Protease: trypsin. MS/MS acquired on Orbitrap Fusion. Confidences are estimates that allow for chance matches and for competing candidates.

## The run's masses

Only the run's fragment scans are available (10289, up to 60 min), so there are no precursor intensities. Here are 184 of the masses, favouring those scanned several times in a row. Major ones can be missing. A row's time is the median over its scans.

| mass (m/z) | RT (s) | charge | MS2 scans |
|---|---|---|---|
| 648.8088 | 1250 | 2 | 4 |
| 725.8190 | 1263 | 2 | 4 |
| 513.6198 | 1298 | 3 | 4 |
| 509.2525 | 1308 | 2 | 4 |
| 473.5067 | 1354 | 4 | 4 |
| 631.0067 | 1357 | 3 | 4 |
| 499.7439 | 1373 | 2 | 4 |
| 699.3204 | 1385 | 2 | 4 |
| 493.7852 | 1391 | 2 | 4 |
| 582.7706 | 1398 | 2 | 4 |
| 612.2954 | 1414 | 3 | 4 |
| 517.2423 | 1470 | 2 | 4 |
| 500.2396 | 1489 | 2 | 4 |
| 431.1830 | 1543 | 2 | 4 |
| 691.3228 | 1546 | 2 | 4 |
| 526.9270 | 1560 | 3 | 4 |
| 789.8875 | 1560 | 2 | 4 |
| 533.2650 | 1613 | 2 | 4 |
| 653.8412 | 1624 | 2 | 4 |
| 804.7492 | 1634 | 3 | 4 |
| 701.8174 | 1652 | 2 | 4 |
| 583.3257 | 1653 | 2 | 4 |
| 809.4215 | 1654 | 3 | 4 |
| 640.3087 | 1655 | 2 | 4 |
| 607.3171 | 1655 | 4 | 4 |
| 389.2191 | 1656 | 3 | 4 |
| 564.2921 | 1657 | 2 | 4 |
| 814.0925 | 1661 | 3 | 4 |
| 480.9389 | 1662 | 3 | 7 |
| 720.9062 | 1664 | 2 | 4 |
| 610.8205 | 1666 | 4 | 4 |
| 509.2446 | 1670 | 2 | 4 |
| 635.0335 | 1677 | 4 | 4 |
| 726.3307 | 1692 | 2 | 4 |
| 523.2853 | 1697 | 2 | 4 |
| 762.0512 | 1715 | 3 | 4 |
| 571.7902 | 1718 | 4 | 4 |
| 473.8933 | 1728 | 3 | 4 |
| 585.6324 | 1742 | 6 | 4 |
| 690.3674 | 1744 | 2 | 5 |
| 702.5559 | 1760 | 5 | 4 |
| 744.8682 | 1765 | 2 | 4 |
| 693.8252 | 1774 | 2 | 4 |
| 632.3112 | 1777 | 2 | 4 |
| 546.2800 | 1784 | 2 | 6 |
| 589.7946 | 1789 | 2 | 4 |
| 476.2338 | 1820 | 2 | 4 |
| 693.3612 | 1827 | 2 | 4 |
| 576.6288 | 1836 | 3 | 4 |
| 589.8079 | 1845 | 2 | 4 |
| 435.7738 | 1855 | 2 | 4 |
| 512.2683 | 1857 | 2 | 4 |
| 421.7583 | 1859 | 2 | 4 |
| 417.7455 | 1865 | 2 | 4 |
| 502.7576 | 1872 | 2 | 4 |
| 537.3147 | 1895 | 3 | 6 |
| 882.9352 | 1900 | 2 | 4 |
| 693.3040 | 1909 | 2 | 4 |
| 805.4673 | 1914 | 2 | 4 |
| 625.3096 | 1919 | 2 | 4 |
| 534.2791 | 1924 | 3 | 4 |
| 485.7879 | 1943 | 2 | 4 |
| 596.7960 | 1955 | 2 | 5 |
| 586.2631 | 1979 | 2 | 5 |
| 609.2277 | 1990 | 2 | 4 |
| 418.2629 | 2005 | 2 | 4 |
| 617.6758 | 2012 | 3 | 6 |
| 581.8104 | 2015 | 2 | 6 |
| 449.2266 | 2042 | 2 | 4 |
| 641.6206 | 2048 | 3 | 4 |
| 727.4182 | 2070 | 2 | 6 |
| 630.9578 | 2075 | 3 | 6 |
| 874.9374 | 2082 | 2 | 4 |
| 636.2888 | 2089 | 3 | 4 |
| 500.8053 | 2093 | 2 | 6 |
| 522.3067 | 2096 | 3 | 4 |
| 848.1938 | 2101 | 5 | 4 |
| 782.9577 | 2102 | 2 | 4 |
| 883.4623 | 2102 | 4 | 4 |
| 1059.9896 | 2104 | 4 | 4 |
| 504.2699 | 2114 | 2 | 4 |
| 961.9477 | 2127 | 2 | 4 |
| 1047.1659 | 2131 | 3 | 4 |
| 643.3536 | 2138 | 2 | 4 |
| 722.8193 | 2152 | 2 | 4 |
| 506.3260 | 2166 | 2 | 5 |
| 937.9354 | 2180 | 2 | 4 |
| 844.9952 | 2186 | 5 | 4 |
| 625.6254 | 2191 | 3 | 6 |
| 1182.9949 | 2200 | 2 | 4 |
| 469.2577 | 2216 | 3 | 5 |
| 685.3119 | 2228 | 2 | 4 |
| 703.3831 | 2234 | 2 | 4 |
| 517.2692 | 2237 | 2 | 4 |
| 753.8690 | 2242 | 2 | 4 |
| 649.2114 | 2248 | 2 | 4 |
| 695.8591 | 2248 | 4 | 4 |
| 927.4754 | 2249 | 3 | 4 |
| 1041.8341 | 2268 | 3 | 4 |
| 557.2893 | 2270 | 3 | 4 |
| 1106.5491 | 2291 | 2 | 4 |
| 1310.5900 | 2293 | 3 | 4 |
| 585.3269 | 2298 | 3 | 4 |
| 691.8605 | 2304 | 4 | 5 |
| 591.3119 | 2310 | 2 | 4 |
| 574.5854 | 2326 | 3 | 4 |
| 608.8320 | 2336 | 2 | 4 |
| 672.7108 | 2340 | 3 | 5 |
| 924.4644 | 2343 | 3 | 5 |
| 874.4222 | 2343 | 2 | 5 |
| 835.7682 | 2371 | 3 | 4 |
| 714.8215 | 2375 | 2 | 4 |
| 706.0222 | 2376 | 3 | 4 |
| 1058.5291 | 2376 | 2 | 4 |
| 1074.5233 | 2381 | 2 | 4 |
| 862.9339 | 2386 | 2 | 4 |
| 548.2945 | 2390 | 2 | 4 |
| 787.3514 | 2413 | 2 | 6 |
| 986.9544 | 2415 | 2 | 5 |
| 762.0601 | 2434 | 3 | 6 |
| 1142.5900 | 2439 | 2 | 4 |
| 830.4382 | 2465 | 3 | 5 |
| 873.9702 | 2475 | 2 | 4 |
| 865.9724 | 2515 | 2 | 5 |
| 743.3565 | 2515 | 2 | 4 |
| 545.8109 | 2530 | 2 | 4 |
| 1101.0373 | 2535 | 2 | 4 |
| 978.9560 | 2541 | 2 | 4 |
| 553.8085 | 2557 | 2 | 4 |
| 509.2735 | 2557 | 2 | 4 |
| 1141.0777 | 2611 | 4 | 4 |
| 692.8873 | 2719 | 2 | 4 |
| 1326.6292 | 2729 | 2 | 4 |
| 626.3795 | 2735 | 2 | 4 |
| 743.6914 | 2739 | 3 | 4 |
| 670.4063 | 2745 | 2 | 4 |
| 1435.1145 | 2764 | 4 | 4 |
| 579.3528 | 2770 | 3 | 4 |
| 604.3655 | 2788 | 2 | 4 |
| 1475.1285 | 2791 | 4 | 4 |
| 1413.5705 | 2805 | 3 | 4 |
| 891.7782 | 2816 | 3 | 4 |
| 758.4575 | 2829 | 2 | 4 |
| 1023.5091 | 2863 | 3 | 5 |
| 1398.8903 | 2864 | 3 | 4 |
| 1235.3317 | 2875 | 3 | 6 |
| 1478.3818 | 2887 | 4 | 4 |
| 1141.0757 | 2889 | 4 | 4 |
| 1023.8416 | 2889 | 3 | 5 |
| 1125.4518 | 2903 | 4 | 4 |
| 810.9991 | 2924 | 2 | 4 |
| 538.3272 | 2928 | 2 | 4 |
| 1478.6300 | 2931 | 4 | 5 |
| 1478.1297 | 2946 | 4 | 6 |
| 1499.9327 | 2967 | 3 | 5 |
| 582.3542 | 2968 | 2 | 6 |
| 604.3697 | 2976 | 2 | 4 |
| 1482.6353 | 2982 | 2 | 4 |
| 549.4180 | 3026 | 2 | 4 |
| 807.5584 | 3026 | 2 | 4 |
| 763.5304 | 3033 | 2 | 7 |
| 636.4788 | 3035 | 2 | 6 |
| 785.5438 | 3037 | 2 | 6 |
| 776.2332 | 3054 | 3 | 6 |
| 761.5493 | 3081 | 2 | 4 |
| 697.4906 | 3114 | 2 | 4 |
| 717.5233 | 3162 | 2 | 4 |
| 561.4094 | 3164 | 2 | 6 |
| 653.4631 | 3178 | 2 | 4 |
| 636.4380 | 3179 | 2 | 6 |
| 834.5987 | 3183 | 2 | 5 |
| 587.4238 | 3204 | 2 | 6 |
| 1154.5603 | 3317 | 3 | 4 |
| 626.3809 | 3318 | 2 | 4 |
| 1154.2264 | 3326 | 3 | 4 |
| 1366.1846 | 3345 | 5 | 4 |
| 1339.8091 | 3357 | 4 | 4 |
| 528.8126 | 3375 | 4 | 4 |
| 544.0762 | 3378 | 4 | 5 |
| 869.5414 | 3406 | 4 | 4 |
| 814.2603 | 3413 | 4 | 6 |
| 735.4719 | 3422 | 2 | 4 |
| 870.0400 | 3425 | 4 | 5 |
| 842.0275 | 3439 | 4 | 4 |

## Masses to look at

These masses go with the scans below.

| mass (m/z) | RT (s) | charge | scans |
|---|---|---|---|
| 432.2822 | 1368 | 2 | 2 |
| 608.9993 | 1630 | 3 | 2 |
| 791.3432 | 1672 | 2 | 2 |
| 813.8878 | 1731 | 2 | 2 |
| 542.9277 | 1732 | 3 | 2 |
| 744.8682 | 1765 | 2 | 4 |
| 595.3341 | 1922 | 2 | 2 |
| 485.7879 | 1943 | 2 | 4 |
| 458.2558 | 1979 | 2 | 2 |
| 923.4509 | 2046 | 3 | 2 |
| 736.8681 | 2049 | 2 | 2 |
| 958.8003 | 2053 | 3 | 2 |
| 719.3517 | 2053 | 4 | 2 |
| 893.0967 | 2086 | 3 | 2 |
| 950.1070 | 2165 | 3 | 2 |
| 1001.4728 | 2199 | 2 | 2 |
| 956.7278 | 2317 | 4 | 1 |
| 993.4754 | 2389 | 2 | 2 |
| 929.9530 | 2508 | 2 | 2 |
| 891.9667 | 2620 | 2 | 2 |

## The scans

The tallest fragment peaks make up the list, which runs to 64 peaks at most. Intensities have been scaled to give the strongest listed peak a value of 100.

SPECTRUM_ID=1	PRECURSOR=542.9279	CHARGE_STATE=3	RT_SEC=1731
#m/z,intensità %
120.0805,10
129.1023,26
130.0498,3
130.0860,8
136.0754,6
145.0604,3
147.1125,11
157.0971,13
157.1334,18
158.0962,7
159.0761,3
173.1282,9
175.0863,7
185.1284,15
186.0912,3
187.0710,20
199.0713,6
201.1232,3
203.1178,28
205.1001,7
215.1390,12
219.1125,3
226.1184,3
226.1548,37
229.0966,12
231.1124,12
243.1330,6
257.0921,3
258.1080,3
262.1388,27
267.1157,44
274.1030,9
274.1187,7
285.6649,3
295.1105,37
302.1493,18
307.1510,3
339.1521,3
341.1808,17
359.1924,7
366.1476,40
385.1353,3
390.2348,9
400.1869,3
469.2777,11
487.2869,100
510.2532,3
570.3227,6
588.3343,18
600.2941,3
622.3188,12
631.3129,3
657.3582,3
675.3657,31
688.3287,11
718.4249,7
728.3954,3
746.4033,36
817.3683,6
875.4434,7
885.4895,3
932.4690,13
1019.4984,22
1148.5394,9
Candidate: M(+15.99)FALESGEASTPKDK - 0.99
Assignments: 147.1125 y1, 262.1388 y2, 390.2348 y3, 487.2869 y4, 588.3343 y5, 675.3657 y6, 746.4033 y7, 875.4434 y8, 932.4690 y9, 1019.4984 y10, 510.2532 y10^2, 1148.5394 y11, 631.3129 y12^2, 295.1105 b2, 366.1476 b3, 129.1023 y1-18, 130.0860 y1-17, 469.2777 y4-18, 570.3227 y5-18, 285.6649 y5-18^2, 657.3582 y6-18, 728.3954 y7-18, 231.1124 b2-64, 302.1493 b3-64, 688.3287 b7-64, 817.3683 b8-64, 267.1157 a2, 145.0604 int SG, 157.1334 int AL-28, 159.0761 int AS, 185.1284 int AL, 187.0710 int GE, 215.1390 int LE-28, 219.1125 int FA, 226.1548 int PK, 243.1330 int LE, 258.1080 int GEA, 274.1030 int ESG, 341.1808 int PKD, 120.0805 F immonium

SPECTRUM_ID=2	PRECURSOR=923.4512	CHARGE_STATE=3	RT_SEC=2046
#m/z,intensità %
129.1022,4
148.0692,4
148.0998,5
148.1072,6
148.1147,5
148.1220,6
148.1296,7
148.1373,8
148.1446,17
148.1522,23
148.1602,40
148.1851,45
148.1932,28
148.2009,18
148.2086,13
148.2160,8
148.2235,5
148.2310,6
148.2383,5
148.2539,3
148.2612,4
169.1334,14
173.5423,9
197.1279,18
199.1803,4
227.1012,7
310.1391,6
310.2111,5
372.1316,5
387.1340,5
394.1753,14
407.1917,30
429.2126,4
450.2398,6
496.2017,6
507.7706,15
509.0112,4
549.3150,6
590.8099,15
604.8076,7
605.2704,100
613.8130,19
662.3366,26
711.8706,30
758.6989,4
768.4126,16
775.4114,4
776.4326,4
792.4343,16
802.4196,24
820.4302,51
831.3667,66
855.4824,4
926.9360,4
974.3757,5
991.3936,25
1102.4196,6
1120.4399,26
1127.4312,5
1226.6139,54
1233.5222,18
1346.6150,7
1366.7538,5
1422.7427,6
Candidate: RPPPTPSSPPPDPVLLEC(+57.02)PEPNC(+57.02)SK - 0.99
Assignments: 394.1753 y3, 605.2704 y5, 831.3667 y7, 991.3936 y8, 496.2017 y8^2, 1120.4399 y9, 1233.5222 y10, 1346.6150 y11, 549.3150 b5, 820.4302 b8, 507.7706 b10^2, 1226.6139 b12, 613.8130 b12^2, 662.3366 b13^2, 1422.7427 b14, 711.8706 b14^2, 768.4126 b15^2, 129.1022 y1-18, 974.3757 y8-17, 1102.4196 y9-18, 802.4196 b8-18, 450.2398 b9-18^2, 604.8076 b12-18^2, 792.4343 a8, 169.1334 int PV-28, 197.1279 int PV, 227.1012 int PE, 310.1391 int PPD, 310.2111 int PVL, 372.1316 int PNC(+57.02), 387.1340 int EC(+57.02)P, 407.1917 int PPPD

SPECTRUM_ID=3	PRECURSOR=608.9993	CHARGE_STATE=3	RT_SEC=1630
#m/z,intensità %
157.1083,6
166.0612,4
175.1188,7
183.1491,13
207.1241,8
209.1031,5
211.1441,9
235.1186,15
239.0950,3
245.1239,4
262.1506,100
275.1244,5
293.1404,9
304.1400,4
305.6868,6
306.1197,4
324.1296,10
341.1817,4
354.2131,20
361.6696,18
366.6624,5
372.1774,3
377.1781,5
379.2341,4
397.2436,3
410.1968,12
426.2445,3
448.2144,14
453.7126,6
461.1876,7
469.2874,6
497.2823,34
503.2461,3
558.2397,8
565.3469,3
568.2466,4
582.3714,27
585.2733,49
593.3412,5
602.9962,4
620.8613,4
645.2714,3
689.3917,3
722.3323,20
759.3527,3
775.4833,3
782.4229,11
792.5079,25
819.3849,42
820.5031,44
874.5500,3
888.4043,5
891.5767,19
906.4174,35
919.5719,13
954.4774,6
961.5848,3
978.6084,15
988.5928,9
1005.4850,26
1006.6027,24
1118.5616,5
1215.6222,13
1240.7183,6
Candidate: RPTAAIPIVSPHHADSR - 0.99
Assignments: 175.1188 y1, 262.1506 y2, 377.1781 y3, 448.2144 y4, 585.2733 y5, 293.1404 y5^2, 722.3323 y6, 361.6696 y6^2, 819.3849 y7, 410.1968 y7^2, 906.4174 y8, 453.7126 y8^2, 1005.4850 y9, 503.2461 y9^2, 1118.5616 y10, 1215.6222 y11, 426.2445 b4, 497.2823 b5, 305.6868 b6^2, 354.2131 b7^2, 820.5031 b8, 919.5719 b9, 1006.6027 b10, 1240.7183 b12, 620.8613 b12^2, 689.3917 b13^2, 782.4229 b15^2, 157.1083 y1-18, 245.1239 y2-17, 568.2466 y5-17, 888.4043 y8-18, 593.3412 b6-17, 988.5928 b10-18, 469.2874 a5, 792.5079 a8, 891.5767 a9, 978.6084 a10, 602.9962 prec-18^3, 183.1491 int IP-28, 207.1241 int PH-28, 209.1031 int HA, 211.1441 int IP, 235.1186 int PH, 275.1244 int HH, 324.1296 int HAD, 341.1817 int PTAA, 372.1774 int PHH, 397.2436 int PIVS, 461.1876 int HHAD, 558.2397 int PHHAD, 645.2714 int PHHADS

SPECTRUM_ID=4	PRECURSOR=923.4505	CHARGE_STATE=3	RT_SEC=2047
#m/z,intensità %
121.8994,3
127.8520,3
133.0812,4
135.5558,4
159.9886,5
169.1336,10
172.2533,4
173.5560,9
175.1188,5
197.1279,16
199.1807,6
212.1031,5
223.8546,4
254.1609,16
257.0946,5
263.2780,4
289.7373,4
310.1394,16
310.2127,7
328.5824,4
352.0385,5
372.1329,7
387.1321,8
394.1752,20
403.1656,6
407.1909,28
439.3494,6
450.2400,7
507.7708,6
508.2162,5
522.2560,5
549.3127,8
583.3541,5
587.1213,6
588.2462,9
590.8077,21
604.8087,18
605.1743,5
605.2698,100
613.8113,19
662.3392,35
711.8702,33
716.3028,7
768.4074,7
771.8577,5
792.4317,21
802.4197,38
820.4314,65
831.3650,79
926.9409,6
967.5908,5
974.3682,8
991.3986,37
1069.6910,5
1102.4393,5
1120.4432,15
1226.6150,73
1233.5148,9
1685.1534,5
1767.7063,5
Same precursor as scan 2 and at about the same time. Recurring here: that scan's b14^2, b15^2, y3, y5, y7, y8, y9 and y10.
Candidate: RPPPTPSSPPPDPVLLEC(+57.02)PEPNC(+57.02)SK - 0.99
Assignments: 394.1752 y3, 508.2162 y4, 605.2698 y5, 831.3650 y7, 991.3986 y8, 1120.4432 y9, 1233.5148 y10, 254.1609 b2, 549.3127 b5, 820.4314 b8, 507.7708 b10^2, 1226.6150 b12, 613.8113 b12^2, 662.3392 b13^2, 711.8702 b14^2, 768.4074 b15^2, 588.2462 y5-17, 716.3028 y6-18, 974.3682 y8-17, 802.4197 b8-18, 450.2400 b9-18^2, 604.8087 b12-18^2, 792.4317 a8, 169.1336 int PV-28, 197.1279 int PV, 212.1031 int PN, 310.1394 int PPD, 310.2127 int PVL, 372.1329 int PNC(+57.02), 387.1321 int EC(+57.02)P, 403.1656 int LEC(+57.02), 407.1909 int PPPD

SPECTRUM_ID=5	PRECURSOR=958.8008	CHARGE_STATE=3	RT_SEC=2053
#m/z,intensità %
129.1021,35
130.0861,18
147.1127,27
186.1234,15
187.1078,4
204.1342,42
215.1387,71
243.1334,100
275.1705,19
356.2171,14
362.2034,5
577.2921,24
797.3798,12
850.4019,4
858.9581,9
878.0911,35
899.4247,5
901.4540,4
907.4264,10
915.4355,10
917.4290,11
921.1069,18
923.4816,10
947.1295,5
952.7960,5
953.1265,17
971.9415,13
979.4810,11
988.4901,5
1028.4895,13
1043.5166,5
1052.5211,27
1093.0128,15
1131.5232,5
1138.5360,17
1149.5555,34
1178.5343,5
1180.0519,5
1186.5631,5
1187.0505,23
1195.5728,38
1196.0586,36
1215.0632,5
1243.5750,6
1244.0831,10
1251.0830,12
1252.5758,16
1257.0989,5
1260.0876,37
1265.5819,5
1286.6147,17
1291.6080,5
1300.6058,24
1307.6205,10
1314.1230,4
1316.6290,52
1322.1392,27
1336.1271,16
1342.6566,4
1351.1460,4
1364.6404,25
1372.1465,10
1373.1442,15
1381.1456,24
Candidate: IELENGDEEERFAAVVRPQDGASSAGK - 0.99
Assignments: 147.1127 y1, 204.1342 y2, 275.1705 y3, 362.2034 y4, 577.2921 y7, 917.4290 y10, 858.9581 y17^2, 923.4816 y18^2, 1052.5211 y20^2, 1138.5360 y22^2, 1195.5728 y23^2, 1260.0876 y24^2, 1316.6290 y25^2, 878.0911 y25^3, 1381.1456 y26^2, 921.1069 y26^3, 243.1334 b2, 356.2171 b3, 979.4810 b17^2, 1149.5555 b20^2, 1257.0989 b23^2, 1300.6058 b24^2, 1336.1271 b25^2, 1364.6404 b26^2, 129.1021 y1-18, 130.0861 y1-17, 186.1234 y2-18, 187.1078 y2-17, 899.4247 y10-18, 1043.5166 y20-18^2, 1186.5631 y23-18^2, 1187.0505 y23-17^2, 1251.0830 y24-18^2, 1307.6205 y25-18^2, 1372.1465 y26-18^2, 1291.6080 b24-18^2, 215.1387 a2, 952.7960 prec-18^3, 953.1265 prec-17^3

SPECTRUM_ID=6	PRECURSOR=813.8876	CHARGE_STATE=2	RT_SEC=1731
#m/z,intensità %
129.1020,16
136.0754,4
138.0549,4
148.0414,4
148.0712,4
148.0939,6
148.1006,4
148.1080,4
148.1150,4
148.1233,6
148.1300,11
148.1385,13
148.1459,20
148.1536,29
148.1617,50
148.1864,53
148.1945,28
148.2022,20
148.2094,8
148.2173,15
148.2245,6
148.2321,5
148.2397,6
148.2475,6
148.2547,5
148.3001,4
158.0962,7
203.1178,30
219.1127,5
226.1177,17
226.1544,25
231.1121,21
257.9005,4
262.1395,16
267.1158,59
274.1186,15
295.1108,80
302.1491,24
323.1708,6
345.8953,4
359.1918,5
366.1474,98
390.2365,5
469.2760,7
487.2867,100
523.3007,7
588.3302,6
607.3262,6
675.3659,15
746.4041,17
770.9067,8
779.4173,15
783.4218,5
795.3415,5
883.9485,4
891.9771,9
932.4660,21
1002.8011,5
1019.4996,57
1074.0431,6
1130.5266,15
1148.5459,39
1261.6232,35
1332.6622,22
The same neutral mass as scan 1, in a different charge state and at about the same time. Shared peaks include scan 1's y3, y4, y5, y6, y7, y9, y10 and y11.
Candidate: M(+15.99)FALESGEASTPKDK - 0.99
Assignments: 262.1395 y2, 390.2365 y3, 487.2867 y4, 588.3302 y5, 675.3659 y6, 746.4041 y7, 932.4660 y9, 1019.4996 y10, 1148.5459 y11, 1261.6232 y12, 1332.6622 y13, 295.1108 b2, 366.1474 b3, 129.1020 y1-18, 469.2760 y4-18, 1130.5266 y11-18, 231.1121 b2-64, 302.1491 b3-64, 267.1158 a2, 219.1127 int FA, 226.1544 int PK

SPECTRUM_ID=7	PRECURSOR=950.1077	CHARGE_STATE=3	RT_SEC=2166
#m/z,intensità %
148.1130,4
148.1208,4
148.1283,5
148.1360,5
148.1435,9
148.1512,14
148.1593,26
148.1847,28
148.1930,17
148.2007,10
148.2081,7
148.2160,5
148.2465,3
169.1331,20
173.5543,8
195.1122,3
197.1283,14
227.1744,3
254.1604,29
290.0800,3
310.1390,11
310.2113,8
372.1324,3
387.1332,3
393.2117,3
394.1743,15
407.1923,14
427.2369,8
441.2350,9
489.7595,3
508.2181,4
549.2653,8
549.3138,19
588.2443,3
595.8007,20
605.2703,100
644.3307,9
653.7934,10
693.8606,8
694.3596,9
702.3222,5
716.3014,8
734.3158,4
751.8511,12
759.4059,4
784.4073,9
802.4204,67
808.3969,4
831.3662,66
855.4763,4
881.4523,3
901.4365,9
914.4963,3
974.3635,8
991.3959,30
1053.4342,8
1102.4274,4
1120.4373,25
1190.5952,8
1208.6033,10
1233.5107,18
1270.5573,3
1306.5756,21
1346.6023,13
Relative to scan 2, the neutral mass is about 79.97 Da heavier. Recurring here: that scan's b5, y3, y5, y7, y8, y9, y10 and y11. Shifted by that mass, divided by the ion's charge: that scan's b12 to 1306.5756, b12^2 to 653.7934, b13^2 to 702.3222, b14^2 to 751.8511, b15^2 to 808.3969.
Candidate: RPPPTPSS(+79.97)PPPDPVLLEC(+57.02)PEPNC(+57.02)SK - 0.80 / RPPPTPS(+79.97)SPPPDPVLLEC(+57.02)PEPNC(+57.02)SK - 0.20
Too few site-determining ions to place the modification firmly.
Assignments (top candidate): 394.1743 y3, 508.2181 y4, 605.2703 y5, 734.3158 y6, 831.3662 y7, 991.3959 y8, 1120.4373 y9, 1233.5107 y10, 1346.6023 y11, 254.1604 b2, 549.3138 b5, 1306.5756 b12, 653.7934 b12^2, 702.3222 b13^2, 751.8511 b14^2, 808.3969 b15^2, 588.2443 y5-17, 716.3014 y6-18, 974.3635 y8-17, 1102.4274 y9-18, 802.4204 b8-98, 1208.6033 b12-98, 759.4059 b15-98^2, 169.1331 int PV-28, 195.1122 int PP, 197.1283 int PV, 227.1744 int LL, 290.0800 int EC(+57.02), 310.1390 int PPD, 310.2113 int PVL, 372.1324 int PNC(+57.02), 387.1332 int EC(+57.02)P, 393.2117 int PPPT, 407.1923 int PPPD

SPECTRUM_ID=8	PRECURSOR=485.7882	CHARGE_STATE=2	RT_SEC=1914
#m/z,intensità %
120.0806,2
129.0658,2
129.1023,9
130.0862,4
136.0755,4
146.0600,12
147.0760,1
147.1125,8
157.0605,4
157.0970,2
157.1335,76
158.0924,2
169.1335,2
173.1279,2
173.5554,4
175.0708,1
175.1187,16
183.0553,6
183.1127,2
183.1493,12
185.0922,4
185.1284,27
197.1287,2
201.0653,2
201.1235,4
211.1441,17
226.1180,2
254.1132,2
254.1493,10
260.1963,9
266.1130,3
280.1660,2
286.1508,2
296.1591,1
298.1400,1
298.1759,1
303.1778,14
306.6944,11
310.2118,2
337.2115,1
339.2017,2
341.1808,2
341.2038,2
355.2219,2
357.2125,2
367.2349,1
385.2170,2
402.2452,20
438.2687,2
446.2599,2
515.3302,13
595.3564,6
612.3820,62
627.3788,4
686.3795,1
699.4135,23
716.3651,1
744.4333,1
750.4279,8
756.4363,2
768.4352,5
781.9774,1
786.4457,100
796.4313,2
Candidate: ALSSPLVGAR - 0.99
Assignments: 175.1187 y1, 303.1778 y3, 402.2452 y4, 515.3302 y5, 612.3820 y6, 306.6944 y6^2, 699.4135 y7, 786.4457 y8, 185.1284 b2, 158.0924 y1-17, 286.1508 y3-17, 385.2170 y4-17, 595.3564 y6-17, 341.2038 y7-18^2, 768.4352 y8-18, 254.1493 b3-18, 341.1808 b4-18, 157.1335 a2, 129.0658 int GA, 129.1023 int VG-28, 147.0760 int SS-28, 157.0605 int SS-18, 157.0970 int VG, 173.1279 int LS-28, 175.0708 int SS, 183.1127 int LS-18, 183.1493 int PL-28, 185.0922 int SP, 201.1235 int LS, 211.1441 int PL, 280.1660 int SPL-18, 298.1759 int SPL, 310.2118 int PLV, 367.2349 int PLVG, 438.2687 int PLVGA

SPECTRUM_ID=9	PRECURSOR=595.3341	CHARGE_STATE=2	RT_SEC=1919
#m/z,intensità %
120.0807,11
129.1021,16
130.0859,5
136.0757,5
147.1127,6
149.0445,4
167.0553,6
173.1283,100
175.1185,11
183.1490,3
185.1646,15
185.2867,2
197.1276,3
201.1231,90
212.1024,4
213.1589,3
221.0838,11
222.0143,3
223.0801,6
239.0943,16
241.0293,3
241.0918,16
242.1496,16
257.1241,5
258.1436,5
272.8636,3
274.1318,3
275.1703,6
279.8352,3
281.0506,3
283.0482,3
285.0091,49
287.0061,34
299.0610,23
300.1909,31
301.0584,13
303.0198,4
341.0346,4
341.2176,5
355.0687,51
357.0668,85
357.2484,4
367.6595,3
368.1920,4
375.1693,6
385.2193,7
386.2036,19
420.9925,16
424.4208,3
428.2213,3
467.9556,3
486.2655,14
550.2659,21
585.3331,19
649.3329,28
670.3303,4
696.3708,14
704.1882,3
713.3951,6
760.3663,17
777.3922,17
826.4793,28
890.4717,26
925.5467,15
Candidate: SLVLQVM(+15.99)QQK - 0.99
Assignments: 147.1127 y1, 275.1703 y2, 550.2659 y4, 649.3329 y5, 777.3922 y6, 890.4717 y7, 201.1231 b2, 300.1909 b3, 129.1021 y1-18, 130.0859 y1-17, 258.1436 y2-17, 385.2193 y3-18, 386.2036 y3-17, 486.2655 y4-64, 585.3331 y5-64, 713.3951 y6-64, 760.3663 y6-17, 826.4793 y7-64, 925.5467 y8-64, 173.1283 a2, 341.2176 int VLQ, 375.1693 int QVM(+15.99)

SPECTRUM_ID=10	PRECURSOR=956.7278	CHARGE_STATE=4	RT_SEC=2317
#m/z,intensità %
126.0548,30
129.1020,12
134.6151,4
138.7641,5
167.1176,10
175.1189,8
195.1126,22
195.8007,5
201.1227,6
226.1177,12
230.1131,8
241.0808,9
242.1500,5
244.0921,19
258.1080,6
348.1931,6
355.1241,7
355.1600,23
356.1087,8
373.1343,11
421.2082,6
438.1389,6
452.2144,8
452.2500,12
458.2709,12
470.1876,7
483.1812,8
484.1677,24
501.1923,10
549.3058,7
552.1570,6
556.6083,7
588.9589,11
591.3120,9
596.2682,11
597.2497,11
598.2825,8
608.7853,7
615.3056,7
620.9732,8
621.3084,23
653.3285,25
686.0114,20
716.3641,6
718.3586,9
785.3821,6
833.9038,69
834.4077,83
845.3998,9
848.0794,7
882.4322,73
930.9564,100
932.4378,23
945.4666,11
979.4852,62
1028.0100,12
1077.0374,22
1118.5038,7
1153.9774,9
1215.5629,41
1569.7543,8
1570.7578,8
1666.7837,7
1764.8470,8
Candidate: QEDQIISFIKDPQEPPPPPPPEKPWSEEESPVR selected as M+1 - 0.99
Assignments: 175.1189 y1, 458.2709 y4, 716.3641 y6, 845.3998 y7, 932.4378 y8, 1118.5038 y9, 1215.5629 y10, 1569.7543 y13, 785.3821 y13^2, 833.9038 y14^2, 882.4322 y15^2, 930.9564 y16^2, 620.9732 y16^3, 979.4852 y17^2, 653.3285 y17^3, 1028.0100 y18^2, 258.1080 b2, 373.1343 b3, 501.1923 b4, 241.0808 b2-17, 355.1241 b3-18, 356.1087 b3-17, 483.1812 b4-18, 484.1677 b4-17, 596.2682 b5-18, 597.2497 b5-17, 230.1131 a2, 167.1176 int PP-28, 195.1126 int PP, 201.1227 int IS, 226.1177 int PQ, 242.1500 int QI, 244.0921 int DQ, 348.1931 int ISF, 355.1600 int PQE, 421.2082 int EPPP, 452.2144 int PQEP, 452.2500 int PPEK, 470.1876 int DPQE, 549.3058 int PPPEK, 621.3084 y16^3 iso1, 834.4077 y14^2 iso1, 1570.7578 y13 iso1

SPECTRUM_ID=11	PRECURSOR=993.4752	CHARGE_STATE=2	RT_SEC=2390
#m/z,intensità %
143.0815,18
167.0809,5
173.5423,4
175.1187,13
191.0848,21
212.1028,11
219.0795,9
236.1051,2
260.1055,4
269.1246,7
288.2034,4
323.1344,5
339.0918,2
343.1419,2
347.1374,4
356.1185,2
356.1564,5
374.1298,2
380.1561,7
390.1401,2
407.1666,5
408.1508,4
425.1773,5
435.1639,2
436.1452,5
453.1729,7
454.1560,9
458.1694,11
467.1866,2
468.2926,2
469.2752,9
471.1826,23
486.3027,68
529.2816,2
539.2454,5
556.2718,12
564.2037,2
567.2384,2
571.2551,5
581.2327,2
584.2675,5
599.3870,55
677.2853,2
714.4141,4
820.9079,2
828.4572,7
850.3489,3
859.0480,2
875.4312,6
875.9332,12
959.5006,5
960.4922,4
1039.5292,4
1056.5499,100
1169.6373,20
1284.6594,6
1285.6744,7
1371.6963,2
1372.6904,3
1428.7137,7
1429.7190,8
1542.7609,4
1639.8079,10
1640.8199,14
Candidate: SMQPNGSDLPMNDIPTLR - 0.99
Assignments: 175.1187 y1, 288.2034 y2, 486.3027 y4, 599.3870 y5, 714.4141 y6, 828.4572 y7, 959.5006 y8, 1056.5499 y9, 1169.6373 y10, 1284.6594 y11, 1371.6963 y12, 1428.7137 y13, 1542.7609 y14, 1639.8079 y15, 219.0795 b2, 347.1374 b3, 468.2926 y4-18, 469.2752 y4-17, 1039.5292 y9-17, 875.4312 y16-18^2, 191.0848 a2, 212.1028 int PN, 260.1055 int MQ, 269.1246 int PNG, 343.1419 int PMN, 356.1564 int PNGS, 374.1298 int NGSD, 458.1694 int PMND, 471.1826 int PNGSD, 571.2551 int PMNDI, 584.2675 int PNGSDL, 875.9332 y16-18^2 iso1, 1372.6904 y12 iso1, 1429.7190 y13 iso1, 1640.8199 y15 iso1

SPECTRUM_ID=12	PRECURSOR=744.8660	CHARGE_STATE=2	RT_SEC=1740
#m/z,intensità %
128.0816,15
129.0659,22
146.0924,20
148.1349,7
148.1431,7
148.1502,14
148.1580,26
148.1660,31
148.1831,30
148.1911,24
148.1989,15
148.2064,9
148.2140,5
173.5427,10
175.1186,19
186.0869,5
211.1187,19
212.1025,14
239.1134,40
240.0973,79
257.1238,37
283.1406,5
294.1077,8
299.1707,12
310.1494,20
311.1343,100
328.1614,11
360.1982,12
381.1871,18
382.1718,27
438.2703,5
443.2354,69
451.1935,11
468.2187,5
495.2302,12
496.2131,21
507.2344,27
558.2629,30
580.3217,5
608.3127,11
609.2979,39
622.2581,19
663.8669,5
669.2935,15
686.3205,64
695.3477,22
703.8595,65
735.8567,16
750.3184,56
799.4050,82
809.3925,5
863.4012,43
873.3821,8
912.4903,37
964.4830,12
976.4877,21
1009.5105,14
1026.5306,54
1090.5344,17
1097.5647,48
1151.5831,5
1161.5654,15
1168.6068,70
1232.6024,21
Candidate: QQAANLIQDM(+15.99)GQR - 0.99
Assignments: 175.1186 y1, 360.1982 y3, 507.2344 y4, 622.2581 y5, 750.3184 y6, 863.4012 y7, 976.4877 y8, 1090.5344 y9, 1161.5654 y10, 1232.6024 y11, 257.1238 b2, 328.1614 b3, 443.2354 y4-64, 558.2629 y5-64, 686.3205 y6-64, 799.4050 y7-64, 912.4903 y8-64, 1026.5306 y9-64, 1097.5647 y10-64, 1168.6068 y11-64, 239.1134 b2-18, 240.0973 b2-17, 310.1494 b3-18, 311.1343 b3-17, 381.1871 b4-18, 382.1718 b4-17, 495.2302 b5-18, 496.2131 b5-17, 608.3127 b6-18, 609.2979 b6-17, 964.4830 b9-18, 735.8567 prec-18^2, 186.0869 int AN, 299.1707 int ANL

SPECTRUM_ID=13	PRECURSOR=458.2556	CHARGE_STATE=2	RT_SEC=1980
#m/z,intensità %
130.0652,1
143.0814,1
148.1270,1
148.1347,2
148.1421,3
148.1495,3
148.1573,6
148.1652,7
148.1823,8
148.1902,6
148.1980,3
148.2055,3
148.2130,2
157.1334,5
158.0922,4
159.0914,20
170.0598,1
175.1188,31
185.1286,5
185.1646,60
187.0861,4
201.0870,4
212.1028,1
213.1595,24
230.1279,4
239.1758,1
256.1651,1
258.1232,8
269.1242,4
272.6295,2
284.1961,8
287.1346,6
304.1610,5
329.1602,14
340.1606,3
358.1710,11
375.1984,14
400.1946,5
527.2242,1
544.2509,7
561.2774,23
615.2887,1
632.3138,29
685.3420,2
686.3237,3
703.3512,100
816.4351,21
Candidate: VLAAWAER - 0.99
Assignments: 175.1188 y1, 304.1610 y2, 375.1984 y3, 561.2774 y4, 632.3138 y5, 703.3512 y6, 816.4351 y7, 213.1595 b2, 284.1961 b3, 158.0922 y1-17, 287.1346 y2-17, 358.1710 y3-17, 544.2509 y4-17, 272.6295 y4-17^2, 615.2887 y5-17, 685.3420 y6-18, 686.3237 y6-17, 185.1646 a2, 143.0814 int AA, 157.1334 int LA-28, 185.1286 int LA, 201.0870 int AE, 230.1279 int AW-28, 256.1651 int LAA, 258.1232 int AW, 329.1602 int AAW, 400.1946 int AAWA, 159.0914 W immonium

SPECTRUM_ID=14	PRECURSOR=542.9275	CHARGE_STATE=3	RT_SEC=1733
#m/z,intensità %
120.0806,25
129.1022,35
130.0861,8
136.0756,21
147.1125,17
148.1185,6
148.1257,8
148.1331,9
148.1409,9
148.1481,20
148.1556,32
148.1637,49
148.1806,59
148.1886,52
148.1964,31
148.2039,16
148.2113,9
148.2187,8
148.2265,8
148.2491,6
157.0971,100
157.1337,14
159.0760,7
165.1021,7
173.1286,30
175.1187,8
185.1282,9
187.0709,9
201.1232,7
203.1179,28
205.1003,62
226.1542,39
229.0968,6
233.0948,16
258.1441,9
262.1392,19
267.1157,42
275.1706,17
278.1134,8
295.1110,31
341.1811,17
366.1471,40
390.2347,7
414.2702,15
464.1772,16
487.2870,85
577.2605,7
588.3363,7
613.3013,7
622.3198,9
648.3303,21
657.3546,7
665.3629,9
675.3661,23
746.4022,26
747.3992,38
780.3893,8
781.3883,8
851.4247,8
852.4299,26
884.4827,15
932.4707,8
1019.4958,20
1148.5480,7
The same neutral mass as scan 6, in a different charge state and at about the same time. The peaks in common include that scan's y3, y4, y5, y6, y7, y9, y10 and y11.
Candidate: M(+15.99)FALESGEASTPKDK - 0.99
Assignments: 147.1125 y1, 262.1392 y2, 390.2347 y3, 487.2870 y4, 588.3363 y5, 675.3661 y6, 746.4022 y7, 932.4707 y9, 1019.4958 y10, 1148.5480 y11, 295.1110 b2, 366.1471 b3, 129.1022 y1-18, 130.0861 y1-17, 657.3546 y6-18, 267.1157 a2, 341.1811 int PKD, 120.0806 F immonium

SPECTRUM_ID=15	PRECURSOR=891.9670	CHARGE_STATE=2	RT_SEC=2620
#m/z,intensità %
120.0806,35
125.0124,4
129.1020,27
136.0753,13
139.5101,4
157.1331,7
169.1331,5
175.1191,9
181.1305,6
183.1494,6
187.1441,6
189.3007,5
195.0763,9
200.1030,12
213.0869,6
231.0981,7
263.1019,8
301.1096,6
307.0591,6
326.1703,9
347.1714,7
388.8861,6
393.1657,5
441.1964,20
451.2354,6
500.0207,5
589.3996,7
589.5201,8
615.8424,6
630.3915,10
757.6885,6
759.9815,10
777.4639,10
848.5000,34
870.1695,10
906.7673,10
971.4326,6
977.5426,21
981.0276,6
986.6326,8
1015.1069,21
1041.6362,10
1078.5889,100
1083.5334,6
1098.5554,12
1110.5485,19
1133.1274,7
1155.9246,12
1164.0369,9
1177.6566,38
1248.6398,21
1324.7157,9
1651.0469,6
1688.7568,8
Candidate: ETLDFVTEAFTQLIR - 0.99
Assignments: 175.1191 y1, 630.3915 y5, 777.4639 y6, 848.5000 y7, 977.5426 y8, 1078.5889 y9, 1177.6566 y10, 1324.7157 y11, 231.0981 b2, 213.0869 b2-18, 326.1703 b3-18, 441.1964 b4-18, 263.1019 int DF, 120.0806 F immonium

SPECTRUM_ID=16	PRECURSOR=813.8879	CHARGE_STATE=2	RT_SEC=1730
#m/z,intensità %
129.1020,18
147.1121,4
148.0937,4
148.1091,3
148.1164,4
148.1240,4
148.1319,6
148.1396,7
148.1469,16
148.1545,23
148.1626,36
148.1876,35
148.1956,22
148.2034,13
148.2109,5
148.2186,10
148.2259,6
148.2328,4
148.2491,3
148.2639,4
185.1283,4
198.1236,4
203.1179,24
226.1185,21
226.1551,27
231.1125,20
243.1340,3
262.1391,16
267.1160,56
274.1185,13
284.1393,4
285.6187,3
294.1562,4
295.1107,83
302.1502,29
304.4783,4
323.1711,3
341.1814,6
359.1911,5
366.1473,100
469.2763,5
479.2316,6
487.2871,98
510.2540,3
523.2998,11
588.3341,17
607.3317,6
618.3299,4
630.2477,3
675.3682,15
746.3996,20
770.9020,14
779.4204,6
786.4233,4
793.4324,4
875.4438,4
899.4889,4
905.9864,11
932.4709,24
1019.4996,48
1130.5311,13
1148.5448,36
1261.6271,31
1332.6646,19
Same neutral mass as scan 14, at another charge and at about the same time. The peaks in common include scan 14's y2, y4, y5, y6, y7, y9, y10 and y11.
Candidate: M(+15.99)FALESGEASTPKDK - 0.99
Assignments: 147.1121 y1, 262.1391 y2, 487.2871 y4, 588.3341 y5, 675.3682 y6, 746.3996 y7, 875.4438 y8, 932.4709 y9, 1019.4996 y10, 510.2540 y10^2, 1148.5448 y11, 1261.6271 y12, 1332.6646 y13, 295.1107 b2, 366.1473 b3, 479.2316 b4, 129.1020 y1-18, 469.2763 y4-18, 1130.5311 y11-18, 231.1125 b2-64, 302.1502 b3-64, 267.1160 a2, 185.1283 int AL, 226.1551 int PK, 243.1340 int LE, 341.1814 int PKD

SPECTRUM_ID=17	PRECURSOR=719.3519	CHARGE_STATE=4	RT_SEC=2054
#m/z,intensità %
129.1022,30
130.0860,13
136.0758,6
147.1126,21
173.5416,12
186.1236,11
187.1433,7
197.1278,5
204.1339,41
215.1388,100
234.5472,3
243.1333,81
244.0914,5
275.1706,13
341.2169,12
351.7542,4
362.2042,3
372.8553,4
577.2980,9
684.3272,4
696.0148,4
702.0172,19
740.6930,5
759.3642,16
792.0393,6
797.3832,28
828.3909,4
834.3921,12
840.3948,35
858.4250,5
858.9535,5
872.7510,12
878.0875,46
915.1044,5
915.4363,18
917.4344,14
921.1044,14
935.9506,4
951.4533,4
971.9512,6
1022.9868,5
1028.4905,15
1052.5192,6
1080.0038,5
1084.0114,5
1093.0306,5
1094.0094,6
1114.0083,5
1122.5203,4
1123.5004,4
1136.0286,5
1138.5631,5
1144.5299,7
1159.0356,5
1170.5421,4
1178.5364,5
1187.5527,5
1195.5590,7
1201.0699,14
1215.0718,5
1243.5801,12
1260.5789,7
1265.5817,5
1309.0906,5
The same neutral mass as scan 5, at another charge and at about the same time. The peaks in common include scan 5's y4, y7, y10, y17^2, y20^2, y23^2, y25^3 and y26^3.
Candidate: IELENGDEEERFAAVVRPQDGASSAGK - 0.99
Assignments: 147.1126 y1, 204.1339 y2, 275.1706 y3, 362.2042 y4, 577.2980 y7, 917.4344 y10, 858.9535 y17^2, 1052.5192 y20^2, 702.0172 y20^3, 1138.5631 y22^2, 759.3642 y22^3, 1195.5590 y23^2, 797.3832 y23^3, 840.3948 y24^3, 878.0875 y25^3, 921.1044 y26^3, 243.1333 b2, 129.1022 y1-18, 130.0860 y1-17, 186.1236 y2-18, 215.1388 a2, 244.0914 int EN, 341.2169 int AAVV

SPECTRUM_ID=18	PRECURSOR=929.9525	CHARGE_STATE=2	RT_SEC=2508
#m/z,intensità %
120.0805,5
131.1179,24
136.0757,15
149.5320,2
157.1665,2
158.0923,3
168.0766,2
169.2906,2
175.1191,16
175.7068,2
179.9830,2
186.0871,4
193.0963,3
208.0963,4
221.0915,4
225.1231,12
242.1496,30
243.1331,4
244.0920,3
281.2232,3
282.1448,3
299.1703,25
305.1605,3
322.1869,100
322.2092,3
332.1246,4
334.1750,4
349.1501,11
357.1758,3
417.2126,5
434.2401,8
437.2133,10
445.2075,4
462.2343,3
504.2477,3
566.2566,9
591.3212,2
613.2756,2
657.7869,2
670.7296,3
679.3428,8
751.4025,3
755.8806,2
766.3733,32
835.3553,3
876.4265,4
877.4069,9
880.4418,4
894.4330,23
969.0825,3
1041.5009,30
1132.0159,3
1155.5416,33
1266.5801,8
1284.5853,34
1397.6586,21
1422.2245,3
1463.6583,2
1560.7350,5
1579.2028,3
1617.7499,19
Candidate: LQGYLENFQSIEDFR - 0.99
Assignments: 175.1191 y1, 322.1869 y2, 437.2133 y3, 566.2566 y4, 679.3428 y5, 766.3733 y6, 894.4330 y7, 1041.5009 y8, 1155.5416 y9, 1284.5853 y10, 1397.6586 y11, 1560.7350 y12, 1617.7499 y13, 242.1496 b2, 299.1703 b3, 462.2343 b4, 158.0923 y1-17, 305.1605 y2-17, 876.4265 y7-18, 877.4069 y7-17, 1266.5801 y10-18, 225.1231 b2-17, 282.1448 b3-17, 445.2075 b4-17, 434.2401 a4, 186.0871 int QG, 193.0963 int GY-28, 221.0915 int GY, 243.1331 int LE, 244.0920 int EN, 334.1750 int GYL, 349.1501 int QGY, 357.1758 int LEN, 504.2477 int LENF, 120.0805 F immonium, 136.0757 Y immonium

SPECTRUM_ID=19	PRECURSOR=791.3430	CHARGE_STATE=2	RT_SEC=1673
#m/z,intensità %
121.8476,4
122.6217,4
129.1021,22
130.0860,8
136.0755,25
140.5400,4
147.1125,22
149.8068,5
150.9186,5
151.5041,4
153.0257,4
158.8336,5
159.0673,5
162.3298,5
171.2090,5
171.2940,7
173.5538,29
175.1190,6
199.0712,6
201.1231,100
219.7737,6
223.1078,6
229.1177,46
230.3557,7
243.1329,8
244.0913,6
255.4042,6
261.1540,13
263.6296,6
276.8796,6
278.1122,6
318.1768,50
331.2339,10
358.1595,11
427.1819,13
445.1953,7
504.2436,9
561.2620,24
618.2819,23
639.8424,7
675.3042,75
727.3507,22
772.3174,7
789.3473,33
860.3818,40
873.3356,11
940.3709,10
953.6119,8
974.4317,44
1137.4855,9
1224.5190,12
Candidate: DLESYNANGGGGEGGGK - 0.99
Assignments: 147.1125 y1, 261.1540 y3, 318.1768 y4, 504.2436 y6, 561.2620 y7, 618.2819 y8, 675.3042 y9, 789.3473 y10, 860.3818 y11, 974.4317 y12, 1137.4855 y13, 1224.5190 y14, 229.1177 b2, 358.1595 b3, 445.1953 b4, 129.1021 y1-18, 130.0860 y1-17, 772.3174 y10-17, 427.1819 b4-18, 201.1231 a2, 243.1329 int LE, 244.0913 int GGE, 278.1122 int YN, 136.0755 Y immonium

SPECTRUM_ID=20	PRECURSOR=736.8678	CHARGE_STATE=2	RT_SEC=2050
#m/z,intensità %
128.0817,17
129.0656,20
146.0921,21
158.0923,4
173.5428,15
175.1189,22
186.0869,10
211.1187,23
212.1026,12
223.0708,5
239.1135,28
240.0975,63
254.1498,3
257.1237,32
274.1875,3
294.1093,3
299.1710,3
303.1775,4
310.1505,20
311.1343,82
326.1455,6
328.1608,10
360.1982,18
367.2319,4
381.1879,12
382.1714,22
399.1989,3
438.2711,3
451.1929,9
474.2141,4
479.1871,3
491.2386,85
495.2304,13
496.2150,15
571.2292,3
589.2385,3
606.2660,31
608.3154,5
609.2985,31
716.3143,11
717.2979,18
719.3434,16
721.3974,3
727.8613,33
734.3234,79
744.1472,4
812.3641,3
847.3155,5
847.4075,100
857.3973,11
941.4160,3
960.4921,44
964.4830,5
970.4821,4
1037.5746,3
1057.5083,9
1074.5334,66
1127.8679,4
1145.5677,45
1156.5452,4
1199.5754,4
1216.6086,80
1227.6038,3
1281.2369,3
Compared with scan 12, the neutral mass is about 16.00 Da lighter. Recurring here: that scan's b2, b3, y1 and y3. Moved by the same mass: that scan's y4 to 491.2386, y5 to 606.2660, y6 to 734.3234, y7 to 847.4075, y8 to 960.4921.
Candidate: QQAANLIQDMGQR - 0.99
Assignments: 175.1189 y1, 303.1775 y2, 360.1982 y3, 491.2386 y4, 606.2660 y5, 734.3234 y6, 847.4075 y7, 960.4921 y8, 1074.5334 y9, 1145.5677 y10, 1216.6086 y11, 257.1237 b2, 328.1608 b3, 399.1989 b4, 158.0923 y1-17, 474.2141 y4-17, 589.2385 y5-17, 716.3143 y6-18, 717.2979 y6-17, 1057.5083 y9-17, 1199.5754 y11-17, 239.1135 b2-18, 240.0975 b2-17, 310.1505 b3-18, 311.1343 b3-17, 381.1879 b4-18, 382.1714 b4-17, 495.2304 b5-18, 496.2150 b5-17, 608.3154 b6-18, 609.2985 b6-17, 721.3974 b7-18, 964.4830 b9-18, 727.8613 prec-18^2, 186.0869 int AN, 299.1710 int ANL

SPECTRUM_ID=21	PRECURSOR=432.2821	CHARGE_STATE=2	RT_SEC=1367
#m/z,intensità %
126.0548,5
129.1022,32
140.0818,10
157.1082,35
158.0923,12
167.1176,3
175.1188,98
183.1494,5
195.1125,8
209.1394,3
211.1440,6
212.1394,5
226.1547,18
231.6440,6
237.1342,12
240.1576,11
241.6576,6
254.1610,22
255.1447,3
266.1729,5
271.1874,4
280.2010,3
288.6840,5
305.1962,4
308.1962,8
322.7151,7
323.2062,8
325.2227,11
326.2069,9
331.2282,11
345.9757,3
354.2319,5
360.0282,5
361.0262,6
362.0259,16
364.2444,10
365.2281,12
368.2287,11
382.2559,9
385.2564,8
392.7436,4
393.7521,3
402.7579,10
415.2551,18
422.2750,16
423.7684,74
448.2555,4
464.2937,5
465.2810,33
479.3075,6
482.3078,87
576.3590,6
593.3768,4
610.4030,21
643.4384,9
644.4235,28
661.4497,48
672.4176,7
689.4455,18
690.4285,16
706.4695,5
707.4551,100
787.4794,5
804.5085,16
Candidate: RPKPPLR - 0.99
Assignments: 175.1188 y1, 385.2564 y3, 482.3078 y4, 241.6576 y4^2, 610.4030 y5, 707.4551 y6, 354.2319 y6^2, 254.1610 b2, 382.2559 b3, 479.3075 b4, 240.1576 b4^2, 576.3590 b5, 288.6840 b5^2, 689.4455 b6, 157.1082 y1-18, 158.0923 y1-17, 368.2287 y3-17, 465.2810 y4-17, 593.3768 y5-17, 690.4285 y6-17, 237.1342 b2-17, 364.2444 b3-18, 365.2281 b3-17, 231.6440 b4-17^2, 672.4176 b6-17, 661.4497 a6, 423.7684 prec-17^2, 167.1176 int PP-28, 183.1494 int PL-28, 195.1125 int PP, 211.1440 int PL, 226.1547 int PK, 308.1962 int PPL, 323.2062 int PKP

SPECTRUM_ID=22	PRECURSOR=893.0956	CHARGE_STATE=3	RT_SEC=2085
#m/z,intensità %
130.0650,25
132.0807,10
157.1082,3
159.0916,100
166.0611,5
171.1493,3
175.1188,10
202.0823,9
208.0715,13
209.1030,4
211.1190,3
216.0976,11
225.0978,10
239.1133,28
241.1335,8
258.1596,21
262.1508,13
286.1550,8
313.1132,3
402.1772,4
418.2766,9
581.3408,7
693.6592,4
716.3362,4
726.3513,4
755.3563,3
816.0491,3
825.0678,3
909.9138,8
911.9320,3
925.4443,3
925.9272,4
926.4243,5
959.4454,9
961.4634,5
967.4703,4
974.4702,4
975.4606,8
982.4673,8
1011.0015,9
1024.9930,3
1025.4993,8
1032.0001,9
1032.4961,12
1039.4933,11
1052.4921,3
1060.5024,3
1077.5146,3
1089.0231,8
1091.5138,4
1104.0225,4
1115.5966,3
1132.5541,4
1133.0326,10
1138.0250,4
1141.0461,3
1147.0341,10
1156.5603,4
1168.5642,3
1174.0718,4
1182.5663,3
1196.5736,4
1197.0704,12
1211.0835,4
Candidate: no reliable match

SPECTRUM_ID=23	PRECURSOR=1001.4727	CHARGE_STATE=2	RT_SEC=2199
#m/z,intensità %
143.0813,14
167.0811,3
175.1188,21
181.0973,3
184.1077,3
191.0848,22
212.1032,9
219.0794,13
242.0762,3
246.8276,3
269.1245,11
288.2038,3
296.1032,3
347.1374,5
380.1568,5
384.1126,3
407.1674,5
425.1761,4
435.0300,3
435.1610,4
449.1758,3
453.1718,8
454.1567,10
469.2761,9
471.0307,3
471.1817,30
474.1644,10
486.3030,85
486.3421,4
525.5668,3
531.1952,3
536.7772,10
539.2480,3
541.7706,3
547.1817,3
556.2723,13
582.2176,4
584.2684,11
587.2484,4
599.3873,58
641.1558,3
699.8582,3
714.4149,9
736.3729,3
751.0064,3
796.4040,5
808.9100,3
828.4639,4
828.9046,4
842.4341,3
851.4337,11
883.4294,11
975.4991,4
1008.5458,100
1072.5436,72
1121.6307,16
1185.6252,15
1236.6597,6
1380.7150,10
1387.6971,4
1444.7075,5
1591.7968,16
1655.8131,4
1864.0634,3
Against scan 11, the neutral mass is about 16.00 Da heavier. The peaks in common include scan 11's b2, b3, y1, y2, y4, y5, y6 and y7. Shifted by that mass: scan 11's y8 to 975.4991, y9 to 1072.5436, y10 to 1185.6252, y12 to 1387.6971, y13 to 1444.7075.
Candidate: SMQPNGSDLPM(+15.99)NDIPTLR - 0.99
Assignments: 175.1188 y1, 288.2038 y2, 486.3030 y4, 599.3873 y5, 714.4149 y6, 828.4639 y7, 975.4991 y8, 1072.5436 y9, 536.7772 y9^2, 1185.6252 y10, 1387.6971 y12, 1444.7075 y13, 1655.8131 y15, 219.0794 b2, 347.1374 b3, 469.2761 y4-17, 1008.5458 y9-64, 1121.6307 y10-64, 1236.6597 y11-64, 1380.7150 y13-64, 1591.7968 y15-64, 883.4294 y16-18^2, 191.0848 a2, 184.1077 int PN-28, 212.1032 int PN, 269.1245 int PNG, 471.1817 int PNGSD, 474.1644 int PM(+15.99)ND, 584.2684 int PNGSDL, 587.2484 int PM(+15.99)NDI

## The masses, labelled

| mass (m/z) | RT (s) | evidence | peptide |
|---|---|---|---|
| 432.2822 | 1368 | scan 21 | RPKPPLR |
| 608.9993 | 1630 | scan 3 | RPTAAIPIVSPHHADSR |
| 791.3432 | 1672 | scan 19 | DLESYNANGGGGEGGGK |
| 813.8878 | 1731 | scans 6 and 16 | M(+15.99)FALESGEASTPKDK |
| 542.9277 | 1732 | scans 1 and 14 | M(+15.99)FALESGEASTPKDK |
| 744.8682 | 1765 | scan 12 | QQAANLIQDM(+15.99)GQR |
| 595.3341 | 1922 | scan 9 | SLVLQVM(+15.99)QQK |
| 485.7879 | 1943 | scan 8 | ALSSPLVGAR |
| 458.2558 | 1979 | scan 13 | VLAAWAER |
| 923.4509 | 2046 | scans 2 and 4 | RPPPTPSSPPPDPVLLEC(+57.02)PEPNC(+57.02)SK |
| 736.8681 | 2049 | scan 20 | QQAANLIQDMGQR |
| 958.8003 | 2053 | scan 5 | IELENGDEEERFAAVVRPQDGASSAGK |
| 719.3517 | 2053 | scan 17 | IELENGDEEERFAAVVRPQDGASSAGK |
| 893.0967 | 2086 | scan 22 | not assigned |
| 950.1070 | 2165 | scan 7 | RPPPTPSS(+79.97)PPPDPVLLEC(+57.02)PEPNC(+57.02)SK (site uncertain) |
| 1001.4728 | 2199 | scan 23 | SMQPNGSDLPM(+15.99)NDIPTLR |
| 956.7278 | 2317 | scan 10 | QEDQIISFIKDPQEPPPPPPPEKPWSEEESPVR selected as M+1 |
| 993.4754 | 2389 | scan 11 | SMQPNGSDLPMNDIPTLR |
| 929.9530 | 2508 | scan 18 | LQGYLENFQSIEDFR |
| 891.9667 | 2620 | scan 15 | ETLDFVTEAFTQLIR |